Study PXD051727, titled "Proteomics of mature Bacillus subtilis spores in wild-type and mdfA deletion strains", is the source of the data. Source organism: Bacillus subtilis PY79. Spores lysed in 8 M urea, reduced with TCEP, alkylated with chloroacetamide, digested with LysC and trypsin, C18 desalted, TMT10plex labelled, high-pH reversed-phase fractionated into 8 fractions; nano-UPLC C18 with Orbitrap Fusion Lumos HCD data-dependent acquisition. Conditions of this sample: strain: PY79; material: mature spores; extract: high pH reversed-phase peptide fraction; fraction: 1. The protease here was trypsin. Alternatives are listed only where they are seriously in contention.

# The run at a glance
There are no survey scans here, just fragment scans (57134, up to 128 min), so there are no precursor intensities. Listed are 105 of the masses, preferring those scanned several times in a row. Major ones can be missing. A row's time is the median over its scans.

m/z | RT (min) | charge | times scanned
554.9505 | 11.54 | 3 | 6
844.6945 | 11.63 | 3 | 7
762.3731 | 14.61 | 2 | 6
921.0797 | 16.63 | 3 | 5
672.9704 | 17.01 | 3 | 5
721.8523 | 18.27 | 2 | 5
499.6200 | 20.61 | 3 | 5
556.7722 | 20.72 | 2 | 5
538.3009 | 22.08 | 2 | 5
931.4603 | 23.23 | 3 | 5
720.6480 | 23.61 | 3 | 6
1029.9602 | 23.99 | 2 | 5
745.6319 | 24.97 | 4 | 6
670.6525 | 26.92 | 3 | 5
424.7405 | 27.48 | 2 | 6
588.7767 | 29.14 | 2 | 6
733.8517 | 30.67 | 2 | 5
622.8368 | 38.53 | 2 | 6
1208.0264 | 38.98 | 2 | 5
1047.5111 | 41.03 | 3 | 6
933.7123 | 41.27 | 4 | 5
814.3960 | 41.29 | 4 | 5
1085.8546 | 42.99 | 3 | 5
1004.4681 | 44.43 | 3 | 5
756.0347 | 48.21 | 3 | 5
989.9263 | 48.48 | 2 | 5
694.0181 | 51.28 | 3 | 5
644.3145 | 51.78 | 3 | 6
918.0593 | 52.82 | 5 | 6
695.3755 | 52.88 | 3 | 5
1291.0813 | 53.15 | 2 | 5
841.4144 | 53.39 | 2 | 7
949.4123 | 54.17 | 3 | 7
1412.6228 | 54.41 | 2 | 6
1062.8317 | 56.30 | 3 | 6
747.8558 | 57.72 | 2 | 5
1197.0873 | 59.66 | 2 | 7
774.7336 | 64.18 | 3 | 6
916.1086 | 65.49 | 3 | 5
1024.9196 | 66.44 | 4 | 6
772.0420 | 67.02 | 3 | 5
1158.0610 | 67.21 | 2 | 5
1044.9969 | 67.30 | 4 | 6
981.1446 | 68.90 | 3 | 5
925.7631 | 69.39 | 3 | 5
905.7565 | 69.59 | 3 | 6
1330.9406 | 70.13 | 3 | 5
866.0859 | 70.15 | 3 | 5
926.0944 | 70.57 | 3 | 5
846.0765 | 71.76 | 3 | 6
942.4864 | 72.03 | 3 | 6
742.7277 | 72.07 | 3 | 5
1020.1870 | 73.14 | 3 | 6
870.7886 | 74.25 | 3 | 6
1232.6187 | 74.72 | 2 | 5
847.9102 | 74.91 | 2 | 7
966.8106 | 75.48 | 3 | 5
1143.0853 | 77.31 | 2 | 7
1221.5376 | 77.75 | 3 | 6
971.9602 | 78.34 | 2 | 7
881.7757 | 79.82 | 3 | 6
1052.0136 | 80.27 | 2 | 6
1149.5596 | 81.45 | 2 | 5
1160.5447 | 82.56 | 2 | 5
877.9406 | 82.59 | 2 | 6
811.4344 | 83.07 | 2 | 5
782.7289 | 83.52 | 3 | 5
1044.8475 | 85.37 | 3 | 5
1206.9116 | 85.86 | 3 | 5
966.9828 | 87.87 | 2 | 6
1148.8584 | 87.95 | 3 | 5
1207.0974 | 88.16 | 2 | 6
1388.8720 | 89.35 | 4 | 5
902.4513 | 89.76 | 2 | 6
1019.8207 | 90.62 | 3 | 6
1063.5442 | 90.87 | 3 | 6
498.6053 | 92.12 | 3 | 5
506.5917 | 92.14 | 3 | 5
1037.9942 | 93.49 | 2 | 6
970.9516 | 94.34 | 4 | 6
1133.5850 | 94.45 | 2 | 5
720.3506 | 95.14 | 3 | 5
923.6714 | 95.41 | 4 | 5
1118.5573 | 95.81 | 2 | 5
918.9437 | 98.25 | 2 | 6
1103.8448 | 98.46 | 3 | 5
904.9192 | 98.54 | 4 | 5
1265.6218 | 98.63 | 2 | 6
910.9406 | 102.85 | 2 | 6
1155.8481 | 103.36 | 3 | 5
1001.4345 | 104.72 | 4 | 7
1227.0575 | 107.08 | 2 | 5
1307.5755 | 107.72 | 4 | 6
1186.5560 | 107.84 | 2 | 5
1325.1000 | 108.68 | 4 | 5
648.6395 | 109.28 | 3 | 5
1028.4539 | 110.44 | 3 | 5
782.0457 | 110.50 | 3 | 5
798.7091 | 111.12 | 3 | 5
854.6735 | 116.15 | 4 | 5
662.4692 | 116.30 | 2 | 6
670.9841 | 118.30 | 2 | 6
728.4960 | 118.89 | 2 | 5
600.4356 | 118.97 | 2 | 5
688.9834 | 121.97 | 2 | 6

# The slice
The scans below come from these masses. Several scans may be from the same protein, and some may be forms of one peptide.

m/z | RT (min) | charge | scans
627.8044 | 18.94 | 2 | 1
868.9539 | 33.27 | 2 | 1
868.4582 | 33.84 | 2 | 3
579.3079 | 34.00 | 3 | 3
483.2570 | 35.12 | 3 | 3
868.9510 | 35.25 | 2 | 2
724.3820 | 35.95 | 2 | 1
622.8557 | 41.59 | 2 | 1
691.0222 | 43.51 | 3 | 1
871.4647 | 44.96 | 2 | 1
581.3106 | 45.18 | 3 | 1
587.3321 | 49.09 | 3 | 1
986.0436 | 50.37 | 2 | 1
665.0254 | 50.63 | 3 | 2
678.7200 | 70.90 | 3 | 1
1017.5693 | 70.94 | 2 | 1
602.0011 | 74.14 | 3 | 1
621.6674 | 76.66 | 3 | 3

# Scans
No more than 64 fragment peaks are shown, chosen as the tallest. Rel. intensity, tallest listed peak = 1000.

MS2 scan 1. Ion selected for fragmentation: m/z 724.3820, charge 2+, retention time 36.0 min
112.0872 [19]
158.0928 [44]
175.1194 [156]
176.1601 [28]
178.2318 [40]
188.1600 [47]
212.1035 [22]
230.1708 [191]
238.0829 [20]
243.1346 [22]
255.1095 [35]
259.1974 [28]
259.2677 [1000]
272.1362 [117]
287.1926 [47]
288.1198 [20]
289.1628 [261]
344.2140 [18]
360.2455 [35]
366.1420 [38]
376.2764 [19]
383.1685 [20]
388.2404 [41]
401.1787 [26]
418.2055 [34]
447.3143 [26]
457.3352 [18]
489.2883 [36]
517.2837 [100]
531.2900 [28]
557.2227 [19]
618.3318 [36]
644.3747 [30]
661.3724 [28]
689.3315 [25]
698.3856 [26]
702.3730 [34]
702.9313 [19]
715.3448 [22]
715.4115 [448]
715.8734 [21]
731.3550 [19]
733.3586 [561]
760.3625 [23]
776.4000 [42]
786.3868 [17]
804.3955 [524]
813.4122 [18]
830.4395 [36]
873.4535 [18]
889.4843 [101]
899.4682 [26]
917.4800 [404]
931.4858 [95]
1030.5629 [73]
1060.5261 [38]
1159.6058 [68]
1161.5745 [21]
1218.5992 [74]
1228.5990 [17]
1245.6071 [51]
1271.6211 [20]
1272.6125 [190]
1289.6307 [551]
What each peak is:
- b5, 733.3586
- b6, 804.3955
- y6, 715.4115
- b7, 917.4800
- y2, 289.1628
- intact tag, 230.1708
- y1, 175.1194
- y2-NH3, 272.1362
- a7, 889.4843
- b3, 517.2837
- y8, 931.4858
- b8, 1030.5629
- b9, 1159.6058
- b1, 287.1926
- y1-NH3, 158.0928
- a6, 776.4000
- b2, 388.2404
- y9, 1060.5261
- b4, 618.3318
- a3, 489.2883
- y7, 830.4395
- a2, 360.2455
- y3, 418.2055
- y5, 644.3747
- y4, 531.2900
- a1, 259.1974
- y6-NH3, 698.3856
- b7-H2O, 899.4682
- y3-NH3, 401.1787
- int(IE), 243.1346
- b5-H2O, 715.3448
- prec-NH3++, 715.8734
- y10, 1161.5745
- int(TDA), 288.1198
- R-NH3 immonium, 112.0872
- y7-NH3, 813.4122
- b6-H2O, 786.3868
Rank 1: (tmt)-GTETDALIENR, 0.99
Protein: Guanylate kinase (gmk, O34328)

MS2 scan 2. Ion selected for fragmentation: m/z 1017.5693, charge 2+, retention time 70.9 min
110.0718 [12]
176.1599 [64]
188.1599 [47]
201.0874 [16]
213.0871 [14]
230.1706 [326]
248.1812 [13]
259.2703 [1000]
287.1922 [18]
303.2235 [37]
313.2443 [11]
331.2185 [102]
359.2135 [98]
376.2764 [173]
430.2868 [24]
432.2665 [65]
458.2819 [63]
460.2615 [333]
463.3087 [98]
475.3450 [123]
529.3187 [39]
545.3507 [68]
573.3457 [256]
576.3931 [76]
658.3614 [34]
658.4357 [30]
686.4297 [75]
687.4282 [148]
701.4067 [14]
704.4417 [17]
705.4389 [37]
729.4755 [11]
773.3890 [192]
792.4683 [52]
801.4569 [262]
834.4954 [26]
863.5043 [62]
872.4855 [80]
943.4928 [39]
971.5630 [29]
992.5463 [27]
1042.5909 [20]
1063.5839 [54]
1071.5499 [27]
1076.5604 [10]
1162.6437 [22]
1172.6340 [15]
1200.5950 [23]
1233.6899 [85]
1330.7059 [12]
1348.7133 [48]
What each peak is:
- b2, 460.2615
- intact tag, 230.1706
- b5, 801.4569
- b3, 573.3457
- y1, 376.2764
- y4-H2O, 687.4282
- b1, 331.2185
- y2, 463.3087
- y10, 1233.6899
- y3, 576.3931
- b4, 686.4297
- a3, 545.3507
- a2, 432.2665
- y6, 863.5043
- y8, 1063.5839
- y5, 792.4683
- y11, 1348.7133
- y4, 705.4389
- a1, 303.2235
- a4, 658.4357
- b7, 971.5630
- y7, 992.5463
- y9, 1162.6437
- b8, 1042.5909
- int(AE), 201.0874
- y11-H2O, 1330.7059
Rank 1: (tmt)-TELIN(deam)AVAEASELSK(tmt), 0.99
Protein: DNA-binding protein HU 1 (hbs, P08821)

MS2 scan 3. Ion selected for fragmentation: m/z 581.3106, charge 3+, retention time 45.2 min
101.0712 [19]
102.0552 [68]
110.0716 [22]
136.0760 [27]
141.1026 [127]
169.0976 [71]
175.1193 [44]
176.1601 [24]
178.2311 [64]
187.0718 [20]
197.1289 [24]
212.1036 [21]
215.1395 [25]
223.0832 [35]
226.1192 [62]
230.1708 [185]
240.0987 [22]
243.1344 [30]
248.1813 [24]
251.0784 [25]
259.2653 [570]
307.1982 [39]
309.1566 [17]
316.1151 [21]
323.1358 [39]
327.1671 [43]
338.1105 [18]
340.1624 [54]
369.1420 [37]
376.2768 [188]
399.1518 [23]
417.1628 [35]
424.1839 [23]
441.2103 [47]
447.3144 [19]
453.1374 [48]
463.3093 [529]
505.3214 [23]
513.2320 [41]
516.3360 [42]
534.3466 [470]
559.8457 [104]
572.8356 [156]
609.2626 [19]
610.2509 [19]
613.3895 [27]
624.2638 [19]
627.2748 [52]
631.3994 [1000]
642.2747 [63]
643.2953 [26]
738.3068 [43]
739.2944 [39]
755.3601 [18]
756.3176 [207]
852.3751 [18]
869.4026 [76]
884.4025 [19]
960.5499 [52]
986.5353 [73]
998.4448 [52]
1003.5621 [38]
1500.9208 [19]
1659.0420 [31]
What each peak is:
- y4, 631.3994
- y2, 463.3093
- y3, 534.3466
- b7, 756.3176
- y1, 376.2768
- intact tag, 230.1708
- int(PA-CO), 141.1026
- b8, 869.4026
- int(PA), 169.0976
- E immonium, 102.0552
- int(PQTGEE), 642.2747
- int(PQ), 226.1192
- b3, 340.1624
- b9, 998.4448
- b6, 627.2748
- b4, 441.2103
- b7-H2O, 738.3068
- int(PQT), 327.1671
- y3-H2O, 516.3360
- int(PQTGE), 513.2320
- y4-H2O++, 307.1982
- b7-NH3, 739.2944
- b3-NH3, 323.1358
- int(TGEE), 417.1628
- int(EI), 243.1344
- y4-H2O, 613.3895
- int(EI-CO), 215.1395
- b4-NH3, 424.1839
- int(GEE), 316.1151
- b2, 212.1036
- int(GE), 187.0718
- b6-NH3, 610.2509
- Q immonium, 101.0712
- b6-H2O, 609.2626
- b8-NH3, 852.3751
- int(PQT-H2O), 309.1566
Rank 1: NPQTGEEIEIPASK(tmt), 0.99
Protein: DNA-binding protein HU 1 (hbs, P08821)

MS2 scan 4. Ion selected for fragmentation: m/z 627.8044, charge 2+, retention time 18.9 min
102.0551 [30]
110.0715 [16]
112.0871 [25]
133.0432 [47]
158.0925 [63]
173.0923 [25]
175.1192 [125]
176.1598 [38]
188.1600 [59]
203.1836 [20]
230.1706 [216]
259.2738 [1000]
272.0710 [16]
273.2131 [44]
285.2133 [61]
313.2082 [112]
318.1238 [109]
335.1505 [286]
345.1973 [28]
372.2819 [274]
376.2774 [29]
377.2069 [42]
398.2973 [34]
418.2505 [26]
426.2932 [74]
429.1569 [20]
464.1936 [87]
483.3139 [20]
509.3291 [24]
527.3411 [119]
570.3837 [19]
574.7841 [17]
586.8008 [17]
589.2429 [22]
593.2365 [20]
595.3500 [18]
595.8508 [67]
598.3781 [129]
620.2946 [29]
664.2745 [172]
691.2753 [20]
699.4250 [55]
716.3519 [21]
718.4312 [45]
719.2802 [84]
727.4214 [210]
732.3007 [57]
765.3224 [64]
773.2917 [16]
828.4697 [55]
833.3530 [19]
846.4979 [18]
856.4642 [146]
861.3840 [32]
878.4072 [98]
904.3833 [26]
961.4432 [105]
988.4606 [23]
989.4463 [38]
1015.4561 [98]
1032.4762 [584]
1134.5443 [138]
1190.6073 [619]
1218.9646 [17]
What each peak is:
- y2, 335.1505
- intact tag, 230.1706
- b5-CH4SO, 727.4214
- y5, 664.2745
- b6-CH4SO, 856.4642
- b4-CH4SO, 598.3781
- y1, 175.1192
- b3-CH4SO, 527.3411
- y2-NH3, 318.1238
- y7, 878.4072
- y3, 464.1936
- b2-CH4SO, 426.2932
- y6, 765.3224
- y1-NH3, 158.0925
- C(cam) immonium, 133.0432
- b1, 377.2069
- y7-NH3, 861.3840
- E immonium, 102.0551
- R-NH3 immonium, 112.0871
- y4, 593.2365
Rank 1: (tmt)-M(ox)ITAEEC(cam)R, 0.99
Protein: Uncharacterized protein YxbB (yxbB, P46326)

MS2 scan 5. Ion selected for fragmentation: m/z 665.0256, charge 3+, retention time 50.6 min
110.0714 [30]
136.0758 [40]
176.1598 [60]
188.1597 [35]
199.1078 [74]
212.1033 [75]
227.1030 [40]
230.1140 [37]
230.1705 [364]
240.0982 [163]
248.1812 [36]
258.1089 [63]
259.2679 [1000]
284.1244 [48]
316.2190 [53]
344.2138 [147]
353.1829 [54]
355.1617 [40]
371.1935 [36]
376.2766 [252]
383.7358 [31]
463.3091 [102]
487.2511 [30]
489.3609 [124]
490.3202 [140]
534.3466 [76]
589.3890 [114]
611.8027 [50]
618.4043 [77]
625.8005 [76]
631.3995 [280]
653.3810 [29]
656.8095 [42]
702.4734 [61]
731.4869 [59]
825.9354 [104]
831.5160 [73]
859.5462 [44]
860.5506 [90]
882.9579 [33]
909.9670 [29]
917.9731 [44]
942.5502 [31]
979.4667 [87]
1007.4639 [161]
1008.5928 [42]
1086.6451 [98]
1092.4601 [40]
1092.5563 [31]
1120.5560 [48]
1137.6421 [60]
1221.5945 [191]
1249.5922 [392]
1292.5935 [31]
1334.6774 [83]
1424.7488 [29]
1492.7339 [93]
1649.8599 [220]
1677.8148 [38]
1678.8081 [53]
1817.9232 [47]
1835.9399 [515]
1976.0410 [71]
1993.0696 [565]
Relative to scan 3, the neutral mass is about 251.14 Da heavier. Recurring here: scan 3's y1, y2, y3 and y4. Shifted by that mass: scan 3's b9 to 1249.5922.
What each peak is:
- prec, 1993.0696
- b9, 1249.5922
- intact tag, 230.1705
- y4, 631.3995
- y1, 376.2766
- y13, 1649.8599
- a9, 1221.5945
- b1, 344.2138
- y2, 463.3091
- y3, 534.3466
- y8, 1137.6421
- a1, 316.2190
- y7, 1008.5928
- y11, 1424.7488
Rank 1: (tmt)-NPQTGEEIEIPASK(tmt), carrying a sodium ion in place of a proton (+21.982 Da) at an undetermined site, 0.90
Protein: DNA-binding protein HU 1 (hbs, P08821)

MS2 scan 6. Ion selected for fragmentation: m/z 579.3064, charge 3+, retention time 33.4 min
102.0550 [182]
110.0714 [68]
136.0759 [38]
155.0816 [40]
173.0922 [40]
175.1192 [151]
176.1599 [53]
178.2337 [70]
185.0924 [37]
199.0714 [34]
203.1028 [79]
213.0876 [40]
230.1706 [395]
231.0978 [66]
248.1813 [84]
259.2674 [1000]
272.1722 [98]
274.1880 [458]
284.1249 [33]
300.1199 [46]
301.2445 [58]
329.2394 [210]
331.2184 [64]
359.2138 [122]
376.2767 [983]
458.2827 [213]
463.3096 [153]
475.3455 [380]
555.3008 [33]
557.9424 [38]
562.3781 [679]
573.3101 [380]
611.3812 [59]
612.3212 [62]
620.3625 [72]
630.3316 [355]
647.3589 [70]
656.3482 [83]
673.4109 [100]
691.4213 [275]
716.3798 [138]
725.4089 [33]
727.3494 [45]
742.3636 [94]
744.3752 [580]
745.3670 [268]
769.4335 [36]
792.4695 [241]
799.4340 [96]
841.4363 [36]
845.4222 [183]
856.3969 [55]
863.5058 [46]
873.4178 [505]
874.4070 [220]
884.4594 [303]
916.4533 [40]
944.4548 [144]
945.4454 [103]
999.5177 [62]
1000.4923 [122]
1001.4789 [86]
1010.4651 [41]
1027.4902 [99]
What each peak is:
- y1, 376.2767
- y3, 562.3781
- b5, 744.3752
- b6, 873.4178
- intact tag, 230.1706
- y2, 475.3455
- b3, 573.3101
- b4, 630.3316
- y4, 691.4213
- y5, 792.4695
- b2, 458.2827
- b1, 329.2394
- a6, 845.4222
- E immonium, 102.0550
- b7, 944.4548
- a5, 716.3798
- y4-H2O, 673.4109
- b8-H2O, 1027.4902
- int(TE-CO), 203.1028
- int(TE), 231.0978
- b4-H2O, 612.3212
- a1, 301.2445
- b6-NH3, 856.3969
- y6, 863.5058
- b5-NH3, 727.3494
- int(AT-H2O), 155.0816
- int(TE-H2O), 213.0876
- int(AT), 173.0922
- b3-H2O, 555.3008
Rank 1: (tmt)-VEN(deam)GNEATESVK(tmt), 0.99
Protein: Glyoxal reductase (yvgN, O32210)

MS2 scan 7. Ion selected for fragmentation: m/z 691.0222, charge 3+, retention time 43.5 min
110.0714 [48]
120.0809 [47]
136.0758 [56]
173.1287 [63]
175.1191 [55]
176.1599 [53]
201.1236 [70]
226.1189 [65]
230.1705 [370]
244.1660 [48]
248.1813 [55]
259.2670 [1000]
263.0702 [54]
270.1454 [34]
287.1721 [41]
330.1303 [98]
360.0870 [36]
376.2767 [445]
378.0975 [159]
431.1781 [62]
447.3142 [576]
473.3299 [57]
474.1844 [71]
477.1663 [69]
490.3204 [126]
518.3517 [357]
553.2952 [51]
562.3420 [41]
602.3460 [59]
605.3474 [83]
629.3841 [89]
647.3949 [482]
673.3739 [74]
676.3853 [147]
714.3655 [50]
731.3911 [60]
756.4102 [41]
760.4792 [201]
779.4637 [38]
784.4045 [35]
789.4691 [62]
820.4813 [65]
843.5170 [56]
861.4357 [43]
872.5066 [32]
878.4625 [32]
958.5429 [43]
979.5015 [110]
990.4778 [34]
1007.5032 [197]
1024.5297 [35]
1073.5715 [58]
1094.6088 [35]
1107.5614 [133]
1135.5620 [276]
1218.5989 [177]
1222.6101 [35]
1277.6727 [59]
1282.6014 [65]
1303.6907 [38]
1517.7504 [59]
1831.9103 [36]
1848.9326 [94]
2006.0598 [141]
What each peak is:
- y1, 376.2767
- intact tag, 230.1705
- b7, 1135.5620
- b6, 1007.5032
- b8-CH4SO, 1218.5989
- y4, 676.3853
- a7, 1107.5614
- y2, 490.3204
- a6, 979.5015
- y3, 605.3474
- b8, 1282.6014
- y5, 789.4691
- b4, 731.3911
- b11-CH4SO, 1517.7504
- b3, 602.3460
- b4-NH3, 714.3655
- b2++, 244.1660
- F immonium, 120.0809
- b5-NH3, 861.4357
- b6-NH3, 990.4778
- b5, 878.4625
- y6-CH4SO, 872.5066
Rank 1: (tmt)-TRDEFEQM(ox)IADNK(tmt), 0.99
Protein: Guanylate kinase (gmk, O34328)

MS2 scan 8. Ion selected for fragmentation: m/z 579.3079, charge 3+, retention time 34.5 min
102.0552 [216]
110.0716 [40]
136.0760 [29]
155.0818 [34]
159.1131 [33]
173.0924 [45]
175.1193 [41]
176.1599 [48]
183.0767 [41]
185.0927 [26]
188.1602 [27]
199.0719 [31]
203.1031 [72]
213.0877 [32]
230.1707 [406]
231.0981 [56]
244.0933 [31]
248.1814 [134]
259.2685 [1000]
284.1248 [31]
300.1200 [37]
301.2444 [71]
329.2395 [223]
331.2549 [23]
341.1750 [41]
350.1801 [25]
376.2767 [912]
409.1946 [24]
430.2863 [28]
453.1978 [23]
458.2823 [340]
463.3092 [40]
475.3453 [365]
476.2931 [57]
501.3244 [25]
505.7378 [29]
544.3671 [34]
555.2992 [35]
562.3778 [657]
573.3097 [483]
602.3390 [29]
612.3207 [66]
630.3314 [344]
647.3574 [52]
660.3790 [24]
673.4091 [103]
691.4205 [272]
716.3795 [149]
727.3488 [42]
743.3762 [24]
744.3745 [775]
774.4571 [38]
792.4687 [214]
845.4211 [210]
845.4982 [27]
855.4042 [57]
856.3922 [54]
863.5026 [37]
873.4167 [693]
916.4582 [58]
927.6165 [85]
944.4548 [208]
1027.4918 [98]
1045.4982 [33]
The same precursor as scan 6. Shared peaks include that scan's b6, b7, y1, y2, y3, y4, y5 and y6.
What each peak is:
- y1, 376.2767
- b5, 744.3745
- b6, 873.4167
- y3, 562.3778
- b3, 573.3097
- intact tag, 230.1707
- y2, 475.3453
- b4, 630.3314
- b2, 458.2823
- y4, 691.4205
- b1, 329.2395
- E immonium, 102.0552
- y5, 792.4687
- a6, 845.4211
- b7, 944.4548
- a5, 716.3795
- y4-H2O, 673.4091
- b8-H2O, 1027.4918
- int(TE-CO), 203.1031
- a1, 301.2444
- b4-H2O, 612.3207
- a7, 916.4582
- b6-H2O, 855.4042
- int(TE), 231.0981
- b6-NH3, 856.3922
- int(AT), 173.0924
- b5-NH3, 727.3488
- y5-H2O, 774.4571
- y6, 863.5026
- b3-H2O, 555.2992
- int(AT-H2O), 155.0818
- y3-H2O, 544.3671
- b8, 1045.4982
- int(TE-H2O), 213.0877
- int(NE), 244.0933
- a4, 602.3390
- a2, 430.2863
- y6-H2O, 845.4982
Rank 1: (tmt)-VEN(deam)GNEATESVK(tmt), 0.99
Protein: Glyoxal reductase (yvgN, O32210)

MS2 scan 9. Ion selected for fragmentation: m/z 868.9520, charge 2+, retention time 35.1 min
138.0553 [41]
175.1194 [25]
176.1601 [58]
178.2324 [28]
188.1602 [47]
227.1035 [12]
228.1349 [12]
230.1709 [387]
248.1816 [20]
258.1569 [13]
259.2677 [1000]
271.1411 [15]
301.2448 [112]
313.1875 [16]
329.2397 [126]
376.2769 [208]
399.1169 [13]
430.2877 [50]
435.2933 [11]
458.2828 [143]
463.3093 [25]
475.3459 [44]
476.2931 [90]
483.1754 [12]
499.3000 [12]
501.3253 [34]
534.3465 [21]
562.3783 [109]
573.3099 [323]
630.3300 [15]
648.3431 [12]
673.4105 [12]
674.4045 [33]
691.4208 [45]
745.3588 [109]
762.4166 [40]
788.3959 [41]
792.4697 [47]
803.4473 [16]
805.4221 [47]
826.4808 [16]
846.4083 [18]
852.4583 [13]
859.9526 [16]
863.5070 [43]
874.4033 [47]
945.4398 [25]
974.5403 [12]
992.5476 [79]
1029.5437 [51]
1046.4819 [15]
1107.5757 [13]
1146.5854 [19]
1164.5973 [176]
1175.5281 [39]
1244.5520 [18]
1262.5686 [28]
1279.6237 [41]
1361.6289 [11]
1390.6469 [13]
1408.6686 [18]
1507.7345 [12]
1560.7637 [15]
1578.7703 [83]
Relative to scan 8, this peptide measures about 0.99 Da heavier. Shared peaks include that scan's b3, b4, y1, y2, y3, y4, y5 and y6. Shifted by that mass: that scan's b5 to 745.3588, b6 to 874.4033, b7 to 945.4398, b8 to 1046.4819.
What each peak is:
- intact tag, 230.1709
- b3, 573.3099
- y1, 376.2769
- y9, 1164.5973
- b2, 458.2828
- b1, 329.2397
- a1, 301.2448
- b5, 745.3588
- y3, 562.3783
- y7, 992.5476
- a2, 430.2877
- b6, 874.4033
- y5, 792.4697
- y4, 691.4208
- y2, 475.3459
- y6, 863.5070
- y10, 1279.6237
- b9, 1175.5281
- b10, 1262.5686
- b7, 945.4398
- y9-H2O, 1146.5854
- y11, 1408.6686
- a6, 846.4083
- b10-H2O, 1244.5520
- prec-H2O++, 859.9526
- b8, 1046.4819
- b4, 630.3300
- y8, 1107.5757
- y11-H2O, 1390.6469
- y7-H2O, 974.5403
- y4-H2O, 673.4105
- b11, 1361.6289
Rank 1: (tmt)-VEN(deam)GN(deam)EATESVK(tmt), 0.99
Protein: Glyoxal reductase (yvgN, O32210)

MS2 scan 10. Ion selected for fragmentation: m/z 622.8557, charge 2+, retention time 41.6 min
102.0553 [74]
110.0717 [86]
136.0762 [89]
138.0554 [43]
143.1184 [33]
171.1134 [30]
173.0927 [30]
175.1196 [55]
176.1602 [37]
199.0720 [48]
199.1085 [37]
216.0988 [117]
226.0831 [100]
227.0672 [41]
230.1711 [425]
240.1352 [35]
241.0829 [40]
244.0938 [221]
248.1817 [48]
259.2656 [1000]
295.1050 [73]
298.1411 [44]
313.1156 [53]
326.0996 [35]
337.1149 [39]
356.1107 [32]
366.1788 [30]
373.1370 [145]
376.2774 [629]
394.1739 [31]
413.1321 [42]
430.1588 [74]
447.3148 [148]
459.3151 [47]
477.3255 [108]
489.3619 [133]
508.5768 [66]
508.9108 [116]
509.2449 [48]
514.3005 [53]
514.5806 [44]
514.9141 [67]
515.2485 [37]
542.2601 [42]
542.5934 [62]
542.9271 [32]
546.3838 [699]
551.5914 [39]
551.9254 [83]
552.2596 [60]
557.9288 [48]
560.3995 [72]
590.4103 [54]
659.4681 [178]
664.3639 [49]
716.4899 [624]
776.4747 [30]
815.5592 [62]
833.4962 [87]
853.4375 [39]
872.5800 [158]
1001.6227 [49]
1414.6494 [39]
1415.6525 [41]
What each peak is:
- y3, 546.3838
- y1, 376.2774
- y5, 716.4899
- intact tag, 230.1711
- b2, 244.0938
- y4, 659.4681
- y7, 872.5800
- b3, 373.1370
- y2, 489.3619
- a2, 216.0988
- b2-H2O, 226.0831
- b4, 430.1588
- E immonium, 102.0553
- y6, 815.5592
- y8, 1001.6227
- b4-NH3, 413.1321
- b2-NH3, 227.0672
- int(GI-CO), 143.1184
- b3-NH3, 356.1107
- int(GI), 171.1134
Rank 1: NEEGVGIGIK(tmt), 0.99
Protein: Glyoxal reductase (yvgN, O32210)

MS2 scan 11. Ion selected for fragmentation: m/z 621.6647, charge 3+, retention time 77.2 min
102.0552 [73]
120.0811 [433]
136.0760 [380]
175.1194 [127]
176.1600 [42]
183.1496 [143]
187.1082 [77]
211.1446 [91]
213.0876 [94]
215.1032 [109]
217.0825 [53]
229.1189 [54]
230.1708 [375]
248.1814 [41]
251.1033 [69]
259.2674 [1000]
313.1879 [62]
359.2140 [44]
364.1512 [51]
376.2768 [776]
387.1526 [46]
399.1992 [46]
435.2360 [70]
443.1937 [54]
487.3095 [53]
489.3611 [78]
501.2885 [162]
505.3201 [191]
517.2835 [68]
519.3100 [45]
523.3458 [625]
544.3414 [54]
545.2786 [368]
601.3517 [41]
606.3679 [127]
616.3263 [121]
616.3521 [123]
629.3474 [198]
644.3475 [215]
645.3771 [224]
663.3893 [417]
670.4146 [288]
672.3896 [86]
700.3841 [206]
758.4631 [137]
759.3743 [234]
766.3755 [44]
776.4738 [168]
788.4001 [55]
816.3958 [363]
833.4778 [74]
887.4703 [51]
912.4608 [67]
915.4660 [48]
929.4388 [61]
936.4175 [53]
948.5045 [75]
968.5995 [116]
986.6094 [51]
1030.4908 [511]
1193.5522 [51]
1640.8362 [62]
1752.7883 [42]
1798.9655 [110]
What each peak is:
- y1, 376.2768
- y2, 523.3458
- b8, 1030.4908
- F immonium, 120.0811
- Y immonium, 136.0760
- intact tag, 230.1708
- b3, 545.2786
- b6, 816.3958
- y3, 670.4146
- b5, 759.3743
- b4, 644.3475
- a4, 616.3521
- int(VN(deam)), 215.1032
- int(VN(deam)-CO), 187.1082
- y5, 948.5045
- y4, 833.4778
- E immonium, 102.0552
- a3, 517.2835
- a6, 788.4001
- int(EV), 229.1189
- a7, 887.4703
- b9, 1193.5522
- b7, 915.4660
- int(N(deam)GVD), 387.1526
- b1, 359.2140
Rank 1: (tmt)-EGEVN(deam)GVDYFFK(tmt), 0.90
Protein: Guanylate kinase (gmk, O34328)

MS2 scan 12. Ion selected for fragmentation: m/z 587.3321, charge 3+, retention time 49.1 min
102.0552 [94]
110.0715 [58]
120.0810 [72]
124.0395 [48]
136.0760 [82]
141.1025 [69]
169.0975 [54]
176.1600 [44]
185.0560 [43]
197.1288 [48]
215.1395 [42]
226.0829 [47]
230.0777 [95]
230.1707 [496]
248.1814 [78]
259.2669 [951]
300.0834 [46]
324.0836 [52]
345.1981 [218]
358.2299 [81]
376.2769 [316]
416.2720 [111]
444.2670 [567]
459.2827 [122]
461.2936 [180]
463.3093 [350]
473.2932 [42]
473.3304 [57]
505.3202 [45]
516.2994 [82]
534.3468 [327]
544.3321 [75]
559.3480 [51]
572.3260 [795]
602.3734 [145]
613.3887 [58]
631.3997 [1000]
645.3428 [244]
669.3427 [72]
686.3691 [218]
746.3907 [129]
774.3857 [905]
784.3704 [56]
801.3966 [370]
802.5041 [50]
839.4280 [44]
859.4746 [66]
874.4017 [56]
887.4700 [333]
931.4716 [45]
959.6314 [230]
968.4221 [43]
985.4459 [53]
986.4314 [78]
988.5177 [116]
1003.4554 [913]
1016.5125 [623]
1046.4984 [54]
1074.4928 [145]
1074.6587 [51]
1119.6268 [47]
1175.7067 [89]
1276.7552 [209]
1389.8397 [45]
Compared with scan 3, the neutral mass is about 18.06 Da heavier. Recurring here: that scan's y1, y2, y3 and y4. Shifted by that mass: that scan's b3 to 358.2299 (b1 here), b4 to 459.2827 (b2 here), b6 to 645.3428 (b4 here), b7 to 774.3857 (b5 here), b8 to 887.4700 (b6 here).
What each peak is:
- y4, 631.3997
- b5, 774.3857
- b7, 1016.5125
- intact tag, 230.1707
- y2, 463.3093
- b6, 887.4700
- y3, 534.3468
- y1, 376.2769
- b4, 645.3428
- a5, 746.3907
- b2, 459.2827
- a7, 988.5177
- E immonium, 102.0552
- b3, 516.2994
- b1, 358.2299
- a6, 859.4746
- y4-H2O, 613.3887
Rank 1: (tmt)-QTGEEIEIPASK(tmt), 0.99
Protein: DNA-binding protein HU 1 (hbs, P08821)

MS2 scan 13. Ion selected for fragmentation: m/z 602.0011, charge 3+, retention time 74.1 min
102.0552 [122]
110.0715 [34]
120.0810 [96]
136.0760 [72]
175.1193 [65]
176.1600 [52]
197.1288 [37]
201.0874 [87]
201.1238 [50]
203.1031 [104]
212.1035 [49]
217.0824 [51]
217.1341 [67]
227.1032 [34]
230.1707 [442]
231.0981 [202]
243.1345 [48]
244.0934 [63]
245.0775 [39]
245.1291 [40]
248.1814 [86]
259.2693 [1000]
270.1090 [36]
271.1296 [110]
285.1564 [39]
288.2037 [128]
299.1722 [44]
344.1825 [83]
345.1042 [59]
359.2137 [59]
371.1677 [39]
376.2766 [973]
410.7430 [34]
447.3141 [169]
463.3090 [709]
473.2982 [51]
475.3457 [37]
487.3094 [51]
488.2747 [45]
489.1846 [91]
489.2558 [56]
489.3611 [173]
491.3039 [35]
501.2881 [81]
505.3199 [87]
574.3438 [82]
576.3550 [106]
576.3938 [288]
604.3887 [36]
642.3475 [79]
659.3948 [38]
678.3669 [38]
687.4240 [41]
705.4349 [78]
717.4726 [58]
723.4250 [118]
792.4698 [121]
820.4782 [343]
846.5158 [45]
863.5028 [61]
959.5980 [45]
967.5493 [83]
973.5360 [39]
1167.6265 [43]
Against scan 2, this peptide measures about 230.14 Da lighter. The peaks in common include that scan's y1, y2, y3, y4, y5 and y6.
What each peak is:
- y1, 376.2766
- y2, 463.3090
- intact tag, 230.1707
- y3, 576.3938
- b2, 231.0981
- E immonium, 102.0552
- y5, 792.4698
- a2, 203.1031
- b3, 344.1825
- b6, 642.3475
- y4, 705.4349
- y6, 863.5028
- int(INA), 299.1722
- y4-H2O, 687.4240
- int(NAV), 285.1564
Rank 1: TELINAVAEASELSK(tmt), 0.99
Protein: DNA-binding protein HU 1 (hbs, P08821)

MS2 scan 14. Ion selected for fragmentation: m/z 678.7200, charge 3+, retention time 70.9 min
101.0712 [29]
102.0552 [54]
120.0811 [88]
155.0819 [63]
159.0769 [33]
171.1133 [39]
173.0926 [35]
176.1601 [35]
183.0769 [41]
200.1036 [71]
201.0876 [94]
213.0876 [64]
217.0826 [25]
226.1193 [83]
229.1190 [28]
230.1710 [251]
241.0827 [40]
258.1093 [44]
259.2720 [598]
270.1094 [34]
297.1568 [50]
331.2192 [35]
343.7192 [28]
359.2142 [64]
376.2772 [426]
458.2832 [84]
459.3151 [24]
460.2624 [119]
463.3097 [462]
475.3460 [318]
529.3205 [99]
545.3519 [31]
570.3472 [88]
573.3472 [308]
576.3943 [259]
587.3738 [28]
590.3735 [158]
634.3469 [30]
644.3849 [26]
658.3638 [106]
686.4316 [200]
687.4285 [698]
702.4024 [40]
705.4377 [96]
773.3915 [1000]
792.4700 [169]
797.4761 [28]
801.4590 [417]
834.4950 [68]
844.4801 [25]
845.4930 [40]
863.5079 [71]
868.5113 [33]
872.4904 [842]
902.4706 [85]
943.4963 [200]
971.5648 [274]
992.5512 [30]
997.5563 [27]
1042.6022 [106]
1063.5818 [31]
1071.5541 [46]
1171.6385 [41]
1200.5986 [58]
The same neutral mass as scan 2, at another charge and at about the same time. The peaks in common include scan 2's y1, y2, y3, y4, y5, y6, y7 and y8.
What each peak is:
- b6, 872.4904
- y4-H2O, 687.4285
- y2, 463.3097
- y1, 376.2772
- b5, 801.4590
- b3, 573.3472
- b7, 971.5648
- y3, 576.3943
- intact tag, 230.1710
- b4, 686.4316
- y5, 792.4700
- b2, 460.2624
- b8, 1042.6022
- y4, 705.4377
- int(AE), 201.0876
- y6, 863.5079
- E immonium, 102.0552
- int(AE-H2O), 183.0769
- b9, 1171.6385
- y6-H2O, 845.4930
- int(AV), 171.1133
- b1, 331.2192
- int(AE-CO), 173.0926
- int(AS), 159.0769
- y8, 1063.5818
- a3, 545.3519
- y7, 992.5512
- int(IN(deam)), 229.1190
- int(SE), 217.0826
Rank 1: (tmt)-TELIN(deam)AVAEASELSK(tmt), 0.99
Protein: DNA-binding protein HU 1 (hbs, P08821)

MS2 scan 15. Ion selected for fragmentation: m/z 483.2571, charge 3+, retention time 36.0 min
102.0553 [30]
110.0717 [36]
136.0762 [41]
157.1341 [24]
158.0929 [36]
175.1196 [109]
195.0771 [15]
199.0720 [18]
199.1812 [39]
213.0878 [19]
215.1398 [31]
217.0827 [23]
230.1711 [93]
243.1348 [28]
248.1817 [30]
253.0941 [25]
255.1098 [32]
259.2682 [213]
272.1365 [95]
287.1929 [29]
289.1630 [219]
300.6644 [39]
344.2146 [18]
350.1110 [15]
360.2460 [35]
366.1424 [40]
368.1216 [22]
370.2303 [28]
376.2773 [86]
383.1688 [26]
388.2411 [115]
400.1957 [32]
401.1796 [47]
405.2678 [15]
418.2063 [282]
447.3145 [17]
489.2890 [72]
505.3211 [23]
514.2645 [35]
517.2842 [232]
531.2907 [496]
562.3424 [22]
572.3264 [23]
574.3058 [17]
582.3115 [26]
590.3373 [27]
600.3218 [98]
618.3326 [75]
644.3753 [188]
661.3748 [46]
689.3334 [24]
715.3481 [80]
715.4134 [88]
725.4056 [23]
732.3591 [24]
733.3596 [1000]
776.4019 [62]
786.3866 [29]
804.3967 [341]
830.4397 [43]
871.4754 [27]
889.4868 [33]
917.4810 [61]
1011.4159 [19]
Same neutral mass as scan 1, at another charge and at about the same time. The peaks in common include that scan's b7, y1, y2, y3, y4, y5, y6 and y7.
What each peak is:
- b5, 733.3596
- y4, 531.2907
- b6, 804.3967
- y3, 418.2063
- b3, 517.2842
- y2, 289.1630
- y5, 644.3753
- b2, 388.2411
- y1, 175.1196
- b4-H2O, 600.3218
- y2-NH3, 272.1365
- intact tag, 230.1711
- y6, 715.4134
- b5-H2O, 715.3481
- b4, 618.3326
- a3, 489.2890
- a6, 776.4019
- b7, 917.4810
- y3-NH3, 401.1796
- y7, 830.4397
- y1-NH3, 158.0929
- a2, 360.2460
- y4-NH3, 514.2645
- a7, 889.4868
- y3-H2O, 400.1957
- int(IE-CO), 215.1398
- E immonium, 102.0553
- b6-H2O, 786.3866
- b1, 287.1929
- int(IE), 243.1348
- b2-H2O, 370.2303
- a4, 590.3373
- int(TD), 217.0827
- int(TD-H2O), 199.0720
Rank 1: (tmt)-GTETDALIENR, 0.99
Protein: Guanylate kinase (gmk, O34328)

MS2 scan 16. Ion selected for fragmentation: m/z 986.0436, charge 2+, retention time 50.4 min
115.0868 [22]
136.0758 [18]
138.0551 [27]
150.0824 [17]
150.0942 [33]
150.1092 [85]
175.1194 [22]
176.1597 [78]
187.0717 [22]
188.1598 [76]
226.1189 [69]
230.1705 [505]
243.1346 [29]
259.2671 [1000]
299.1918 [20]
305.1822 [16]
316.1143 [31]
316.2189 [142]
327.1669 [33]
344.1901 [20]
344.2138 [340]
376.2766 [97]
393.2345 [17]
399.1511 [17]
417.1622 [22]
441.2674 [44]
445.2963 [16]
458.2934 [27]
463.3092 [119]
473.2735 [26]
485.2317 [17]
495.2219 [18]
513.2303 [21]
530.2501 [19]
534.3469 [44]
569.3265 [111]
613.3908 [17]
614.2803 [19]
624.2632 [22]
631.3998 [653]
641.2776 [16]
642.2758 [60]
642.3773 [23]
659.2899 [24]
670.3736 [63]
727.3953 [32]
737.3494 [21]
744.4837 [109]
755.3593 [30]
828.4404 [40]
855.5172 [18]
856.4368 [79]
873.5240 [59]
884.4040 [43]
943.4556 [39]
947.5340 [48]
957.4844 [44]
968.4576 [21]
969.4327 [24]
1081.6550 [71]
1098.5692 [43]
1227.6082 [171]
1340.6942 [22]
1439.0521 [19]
Against scan 3, this peptide measures about 229.16 Da heavier. Shared peaks include scan 3's y1, y2, y3 and y4. Moved by the same mass: that scan's b2 to 441.2674, b3 to 569.3265, b4 to 670.3736, b6 to 856.4368, b8 to 1098.5692.
What each peak is:
- y4, 631.3998
- intact tag, 230.1705
- b1, 344.2138
- b9, 1227.6082
- a1, 316.2189
- y2, 463.3092
- b3, 569.3265
- y5, 744.4837
- y1, 376.2766
- b6, 856.4368
- int(PQ), 226.1189
- b4, 670.3736
- int(PQTGEE), 642.2758
- y6, 873.5240
- b2, 441.2674
- y3, 534.3469
- b8, 1098.5692
- a6, 828.4404
- int(PQT), 327.1669
- b5, 727.3953
- int(GEE), 316.1143
- int(EI), 243.1346
- a4, 642.3773
- int(GE), 187.0717
- b10, 1340.6942
- int(TGEE), 417.1622
- int(PQTGE), 513.2303
- b7-NH3, 968.4576
- y6-H2O, 855.5172
- y4-H2O, 613.3908
- y2-H2O, 445.2963
Rank 1: (tmt)-NPQTGEEIEIPASK(tmt), 0.99
Protein: DNA-binding protein HU 1 (hbs, P08821)

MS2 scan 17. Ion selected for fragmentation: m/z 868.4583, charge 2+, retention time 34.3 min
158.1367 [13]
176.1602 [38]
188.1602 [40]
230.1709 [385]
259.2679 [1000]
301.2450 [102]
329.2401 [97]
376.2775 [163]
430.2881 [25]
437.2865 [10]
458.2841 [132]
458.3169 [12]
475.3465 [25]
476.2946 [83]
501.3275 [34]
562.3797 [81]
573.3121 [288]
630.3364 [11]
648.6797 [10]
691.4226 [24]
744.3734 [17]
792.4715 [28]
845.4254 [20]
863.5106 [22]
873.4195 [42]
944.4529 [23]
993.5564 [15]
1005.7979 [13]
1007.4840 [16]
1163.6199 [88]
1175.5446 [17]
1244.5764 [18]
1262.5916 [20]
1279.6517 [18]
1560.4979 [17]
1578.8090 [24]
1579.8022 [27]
Same neutral mass as scan 8, at another charge and at about the same time. Shared peaks include that scan's b6, b7, y1, y2, y3, y4, y5 and y6.
What each peak is:
- intact tag, 230.1709
- b3, 573.3121
- y1, 376.2775
- b2, 458.2841
- a1, 301.2450
- b1, 329.2401
- y9, 1163.6199
- y3, 562.3797
- b6, 873.4195
- y5, 792.4715
- a2, 430.2881
- y2, 475.3465
- y4, 691.4226
- b7, 944.4529
- y6, 863.5106
- a6, 845.4254
- b5, 744.3734
- y2-NH3, 458.3169
- b4, 630.3364
Rank 1: (tmt)-VEN(deam)GNEATESVK(tmt), 0.99
Protein: Glyoxal reductase (yvgN, O32210)

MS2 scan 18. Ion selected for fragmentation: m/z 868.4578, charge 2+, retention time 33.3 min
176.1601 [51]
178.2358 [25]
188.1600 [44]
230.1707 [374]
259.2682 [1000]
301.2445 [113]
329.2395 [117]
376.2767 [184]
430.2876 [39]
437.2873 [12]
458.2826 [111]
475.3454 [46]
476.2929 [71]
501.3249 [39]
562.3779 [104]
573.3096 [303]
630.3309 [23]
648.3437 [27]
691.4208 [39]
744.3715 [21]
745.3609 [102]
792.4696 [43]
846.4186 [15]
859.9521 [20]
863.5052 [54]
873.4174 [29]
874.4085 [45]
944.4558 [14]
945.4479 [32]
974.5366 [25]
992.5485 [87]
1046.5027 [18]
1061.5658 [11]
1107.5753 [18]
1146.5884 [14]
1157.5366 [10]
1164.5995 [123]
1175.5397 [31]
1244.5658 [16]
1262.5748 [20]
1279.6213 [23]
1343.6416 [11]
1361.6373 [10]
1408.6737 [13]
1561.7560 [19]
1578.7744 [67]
Same neutral mass as scan 8, in a different charge state. Shared peaks include that scan's b6, b7, y1, y2, y3, y4, y5 and y6.
What each peak is:
- intact tag, 230.1707
- b3, 573.3096
- y1, 376.2767
- b1, 329.2395
- a1, 301.2445
- b2, 458.2826
- y3, 562.3779
- y7, 992.5485
- y6, 863.5052
- y2, 475.3454
- y5, 792.4696
- y4, 691.4208
- a2, 430.2876
- b6, 873.4174
- y7-H2O, 974.5366
- b4, 630.3309
- b5, 744.3715
- prec-NH3++, 859.9521
- b7, 944.4558
- y9-NH3, 1146.5884
Rank 1: (tmt)-VEN(deam)GNEATESVK(tmt), 0.98
Protein: Glyoxal reductase (yvgN, O32210)

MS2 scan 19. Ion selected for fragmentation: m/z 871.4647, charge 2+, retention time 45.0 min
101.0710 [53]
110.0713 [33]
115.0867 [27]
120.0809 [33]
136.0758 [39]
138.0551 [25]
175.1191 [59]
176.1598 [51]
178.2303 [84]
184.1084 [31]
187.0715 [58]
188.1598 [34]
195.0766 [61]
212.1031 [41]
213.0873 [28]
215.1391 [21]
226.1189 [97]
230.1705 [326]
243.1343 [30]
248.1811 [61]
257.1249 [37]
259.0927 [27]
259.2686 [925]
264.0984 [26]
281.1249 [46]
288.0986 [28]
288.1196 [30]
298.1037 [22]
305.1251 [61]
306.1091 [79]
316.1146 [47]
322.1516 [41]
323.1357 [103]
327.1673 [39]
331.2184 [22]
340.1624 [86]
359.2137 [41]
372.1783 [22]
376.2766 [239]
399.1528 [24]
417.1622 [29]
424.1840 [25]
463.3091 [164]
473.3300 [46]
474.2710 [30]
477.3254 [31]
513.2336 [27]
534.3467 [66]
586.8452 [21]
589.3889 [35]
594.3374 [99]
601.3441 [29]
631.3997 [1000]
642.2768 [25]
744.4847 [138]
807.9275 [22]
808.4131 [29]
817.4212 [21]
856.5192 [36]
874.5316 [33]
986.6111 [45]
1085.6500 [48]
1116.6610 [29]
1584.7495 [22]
The same neutral mass as scan 3, in a different charge state and at about the same time. Recurring here: that scan's b2, b3, y1, y2, y3 and y4.
What each peak is:
- y4, 631.3997
- intact tag, 230.1705
- y1, 376.2766
- y2, 463.3091
- y5, 744.4847
- b3-NH3, 323.1357
- b3, 340.1624
- y3, 534.3467
- b2-NH3, 195.0766
- Q immonium, 101.0710
- int(GEE), 316.1146
- y7, 986.6111
- b3-H2O, 322.1516
- b2, 212.1031
- int(PQT), 327.1673
- a2, 184.1084
- int(TGE), 288.1196
- int(TGEE), 417.1622
- int(PQTGE), 513.2336
- b4-NH3, 424.1840
- int(PQTGEE), 642.2768
- int(GEE-H2O), 298.1037
- int(EEI), 372.1783
Rank 1: NPQTGEEIEIPASK(tmt), 0.99
Protein: DNA-binding protein HU 1 (hbs, P08821)

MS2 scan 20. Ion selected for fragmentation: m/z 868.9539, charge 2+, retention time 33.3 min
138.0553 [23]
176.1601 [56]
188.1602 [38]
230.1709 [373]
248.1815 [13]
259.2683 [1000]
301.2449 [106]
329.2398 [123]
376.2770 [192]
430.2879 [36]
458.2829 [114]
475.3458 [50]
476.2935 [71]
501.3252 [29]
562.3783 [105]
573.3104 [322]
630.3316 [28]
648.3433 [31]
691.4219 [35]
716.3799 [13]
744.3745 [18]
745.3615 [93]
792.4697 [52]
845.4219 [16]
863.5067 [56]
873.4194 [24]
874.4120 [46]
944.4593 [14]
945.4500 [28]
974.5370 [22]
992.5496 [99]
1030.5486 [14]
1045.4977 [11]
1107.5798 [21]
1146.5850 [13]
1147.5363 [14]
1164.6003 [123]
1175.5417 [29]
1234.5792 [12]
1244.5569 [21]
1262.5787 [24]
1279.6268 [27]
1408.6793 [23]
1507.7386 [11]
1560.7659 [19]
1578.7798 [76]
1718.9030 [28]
The same precursor as scan 9, but 2 min earlier. Shared peaks include scan 9's y4, y5, y6, y7, y8, y9, y10 and y11.
What each peak is:
- intact tag, 230.1709
- b3, 573.3104
- y1, 376.2770
- y9, 1164.6003
- b1, 329.2398
- b2, 458.2829
- a1, 301.2449
- y3, 562.3783
- y7, 992.5496
- b5, 745.3615
- y6, 863.5067
- y5, 792.4697
- y2, 475.3458
- a2, 430.2879
- y4, 691.4219
- b9, 1175.5417
- b4, 630.3316
- y10, 1279.6268
- y11, 1408.6793
- y7-H2O, 974.5370
- y8, 1107.5798
- b10-H2O, 1244.5569
- a9, 1147.5363
- y9-H2O, 1146.5850
Rank 1: (tmt)-VEN(deam)GN(deam)EATESVK(tmt), 0.99
Protein: Glyoxal reductase (yvgN, O32210)

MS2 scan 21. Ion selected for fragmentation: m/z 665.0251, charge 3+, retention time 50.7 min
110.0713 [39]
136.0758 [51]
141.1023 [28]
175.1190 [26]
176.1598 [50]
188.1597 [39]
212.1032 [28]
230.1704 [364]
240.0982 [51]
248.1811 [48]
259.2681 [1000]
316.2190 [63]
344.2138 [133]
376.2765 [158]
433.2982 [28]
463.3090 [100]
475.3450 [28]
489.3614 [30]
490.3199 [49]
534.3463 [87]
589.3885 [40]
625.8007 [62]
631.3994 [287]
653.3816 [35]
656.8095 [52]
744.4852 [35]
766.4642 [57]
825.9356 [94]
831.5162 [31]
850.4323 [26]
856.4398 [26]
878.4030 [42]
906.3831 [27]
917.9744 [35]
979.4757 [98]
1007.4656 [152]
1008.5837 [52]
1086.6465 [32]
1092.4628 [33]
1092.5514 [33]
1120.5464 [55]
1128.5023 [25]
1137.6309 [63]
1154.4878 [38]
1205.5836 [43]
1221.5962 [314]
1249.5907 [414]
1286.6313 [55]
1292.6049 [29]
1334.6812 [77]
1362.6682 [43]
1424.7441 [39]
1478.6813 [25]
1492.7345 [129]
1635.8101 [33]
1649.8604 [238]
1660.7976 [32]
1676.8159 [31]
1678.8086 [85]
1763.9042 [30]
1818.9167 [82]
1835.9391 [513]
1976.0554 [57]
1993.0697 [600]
Same precursor as scan 5 and at about the same time. Recurring here: scan 5's y1, y2, y3, y4, y7, y8, y11 and y13.
What each peak is:
- prec, 1993.0697
- b9, 1249.5907
- intact tag, 230.1704
- a9, 1221.5962
- y4, 631.3994
- y13, 1649.8604
- y1, 376.2765
- b1, 344.2138
- y2, 463.3090
- y3, 534.3463
- a10, 1334.6812
- a1, 316.2190
- y8, 1137.6309
- y7, 1008.5837
- b10, 1362.6682
- y11, 1424.7441
- y5, 744.4852
- b6, 856.4398
Rank 1: (tmt)-NPQTGEEIEIPASK(tmt) with a sodium ion in place of a proton (+21.982 Da) (unlocalised), 0.90
Protein: DNA-binding protein HU 1 (hbs, P08821)

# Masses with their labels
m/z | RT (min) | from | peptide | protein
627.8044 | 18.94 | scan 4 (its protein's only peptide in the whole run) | (tmt)-M(ox)ITAEEC(cam)R | yxbB (rests on one peptide)
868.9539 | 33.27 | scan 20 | (tmt)-VEN(deam)GN(deam)EATESVK(tmt) | yvgN
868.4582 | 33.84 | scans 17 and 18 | (tmt)-VEN(deam)GNEATESVK(tmt) | yvgN
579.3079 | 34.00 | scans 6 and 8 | (tmt)-VEN(deam)GNEATESVK(tmt) | yvgN
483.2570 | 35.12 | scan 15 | (tmt)-GTETDALIENR | gmk
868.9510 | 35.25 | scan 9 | (tmt)-VEN(deam)GN(deam)EATESVK(tmt) | yvgN
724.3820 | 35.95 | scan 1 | (tmt)-GTETDALIENR | gmk
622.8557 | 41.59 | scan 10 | NEEGVGIGIK(tmt) | yvgN
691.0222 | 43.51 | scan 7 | (tmt)-TRDEFEQM(ox)IADNK(tmt) | gmk
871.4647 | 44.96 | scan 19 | NPQTGEEIEIPASK(tmt) | hbs
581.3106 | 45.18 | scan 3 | NPQTGEEIEIPASK(tmt) | hbs
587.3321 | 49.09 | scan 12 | (tmt)-QTGEEIEIPASK(tmt) | hbs
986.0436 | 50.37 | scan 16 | (tmt)-NPQTGEEIEIPASK(tmt) | hbs
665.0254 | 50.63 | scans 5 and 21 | (tmt)-NPQTGEEIEIPASK(tmt) with a sodium ion in place of a proton (+21.982 Da); the site is not settled | hbs
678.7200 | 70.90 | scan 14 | (tmt)-TELIN(deam)AVAEASELSK(tmt) | hbs
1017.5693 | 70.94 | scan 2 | (tmt)-TELIN(deam)AVAEASELSK(tmt) | hbs
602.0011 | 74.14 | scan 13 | TELINAVAEASELSK(tmt) | hbs
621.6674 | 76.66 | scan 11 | (tmt)-EGEVN(deam)GVDYFFK(tmt) | gmk

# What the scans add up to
- Scans 1, 7, 11 and 15: 3 peptides of Guanylate kinase (gmk, O34328). These scans cover residues 46-70 and 139-149 of its 204 residues.
- Scans 2, 3, 5, 12, 13, 14, 16, 19 and 21: 3 peptides of DNA-binding protein HU 1 (hbs, P08821). These scans cover residues 4-18 and 62-75 of its 92 residues.
- Scans 6, 8, 9, 10, 17, 18 and 20: 2 peptides of Glyoxal reductase (yvgN, O32210). These scans cover residues 27-38 and 56-65 of its 276 residues.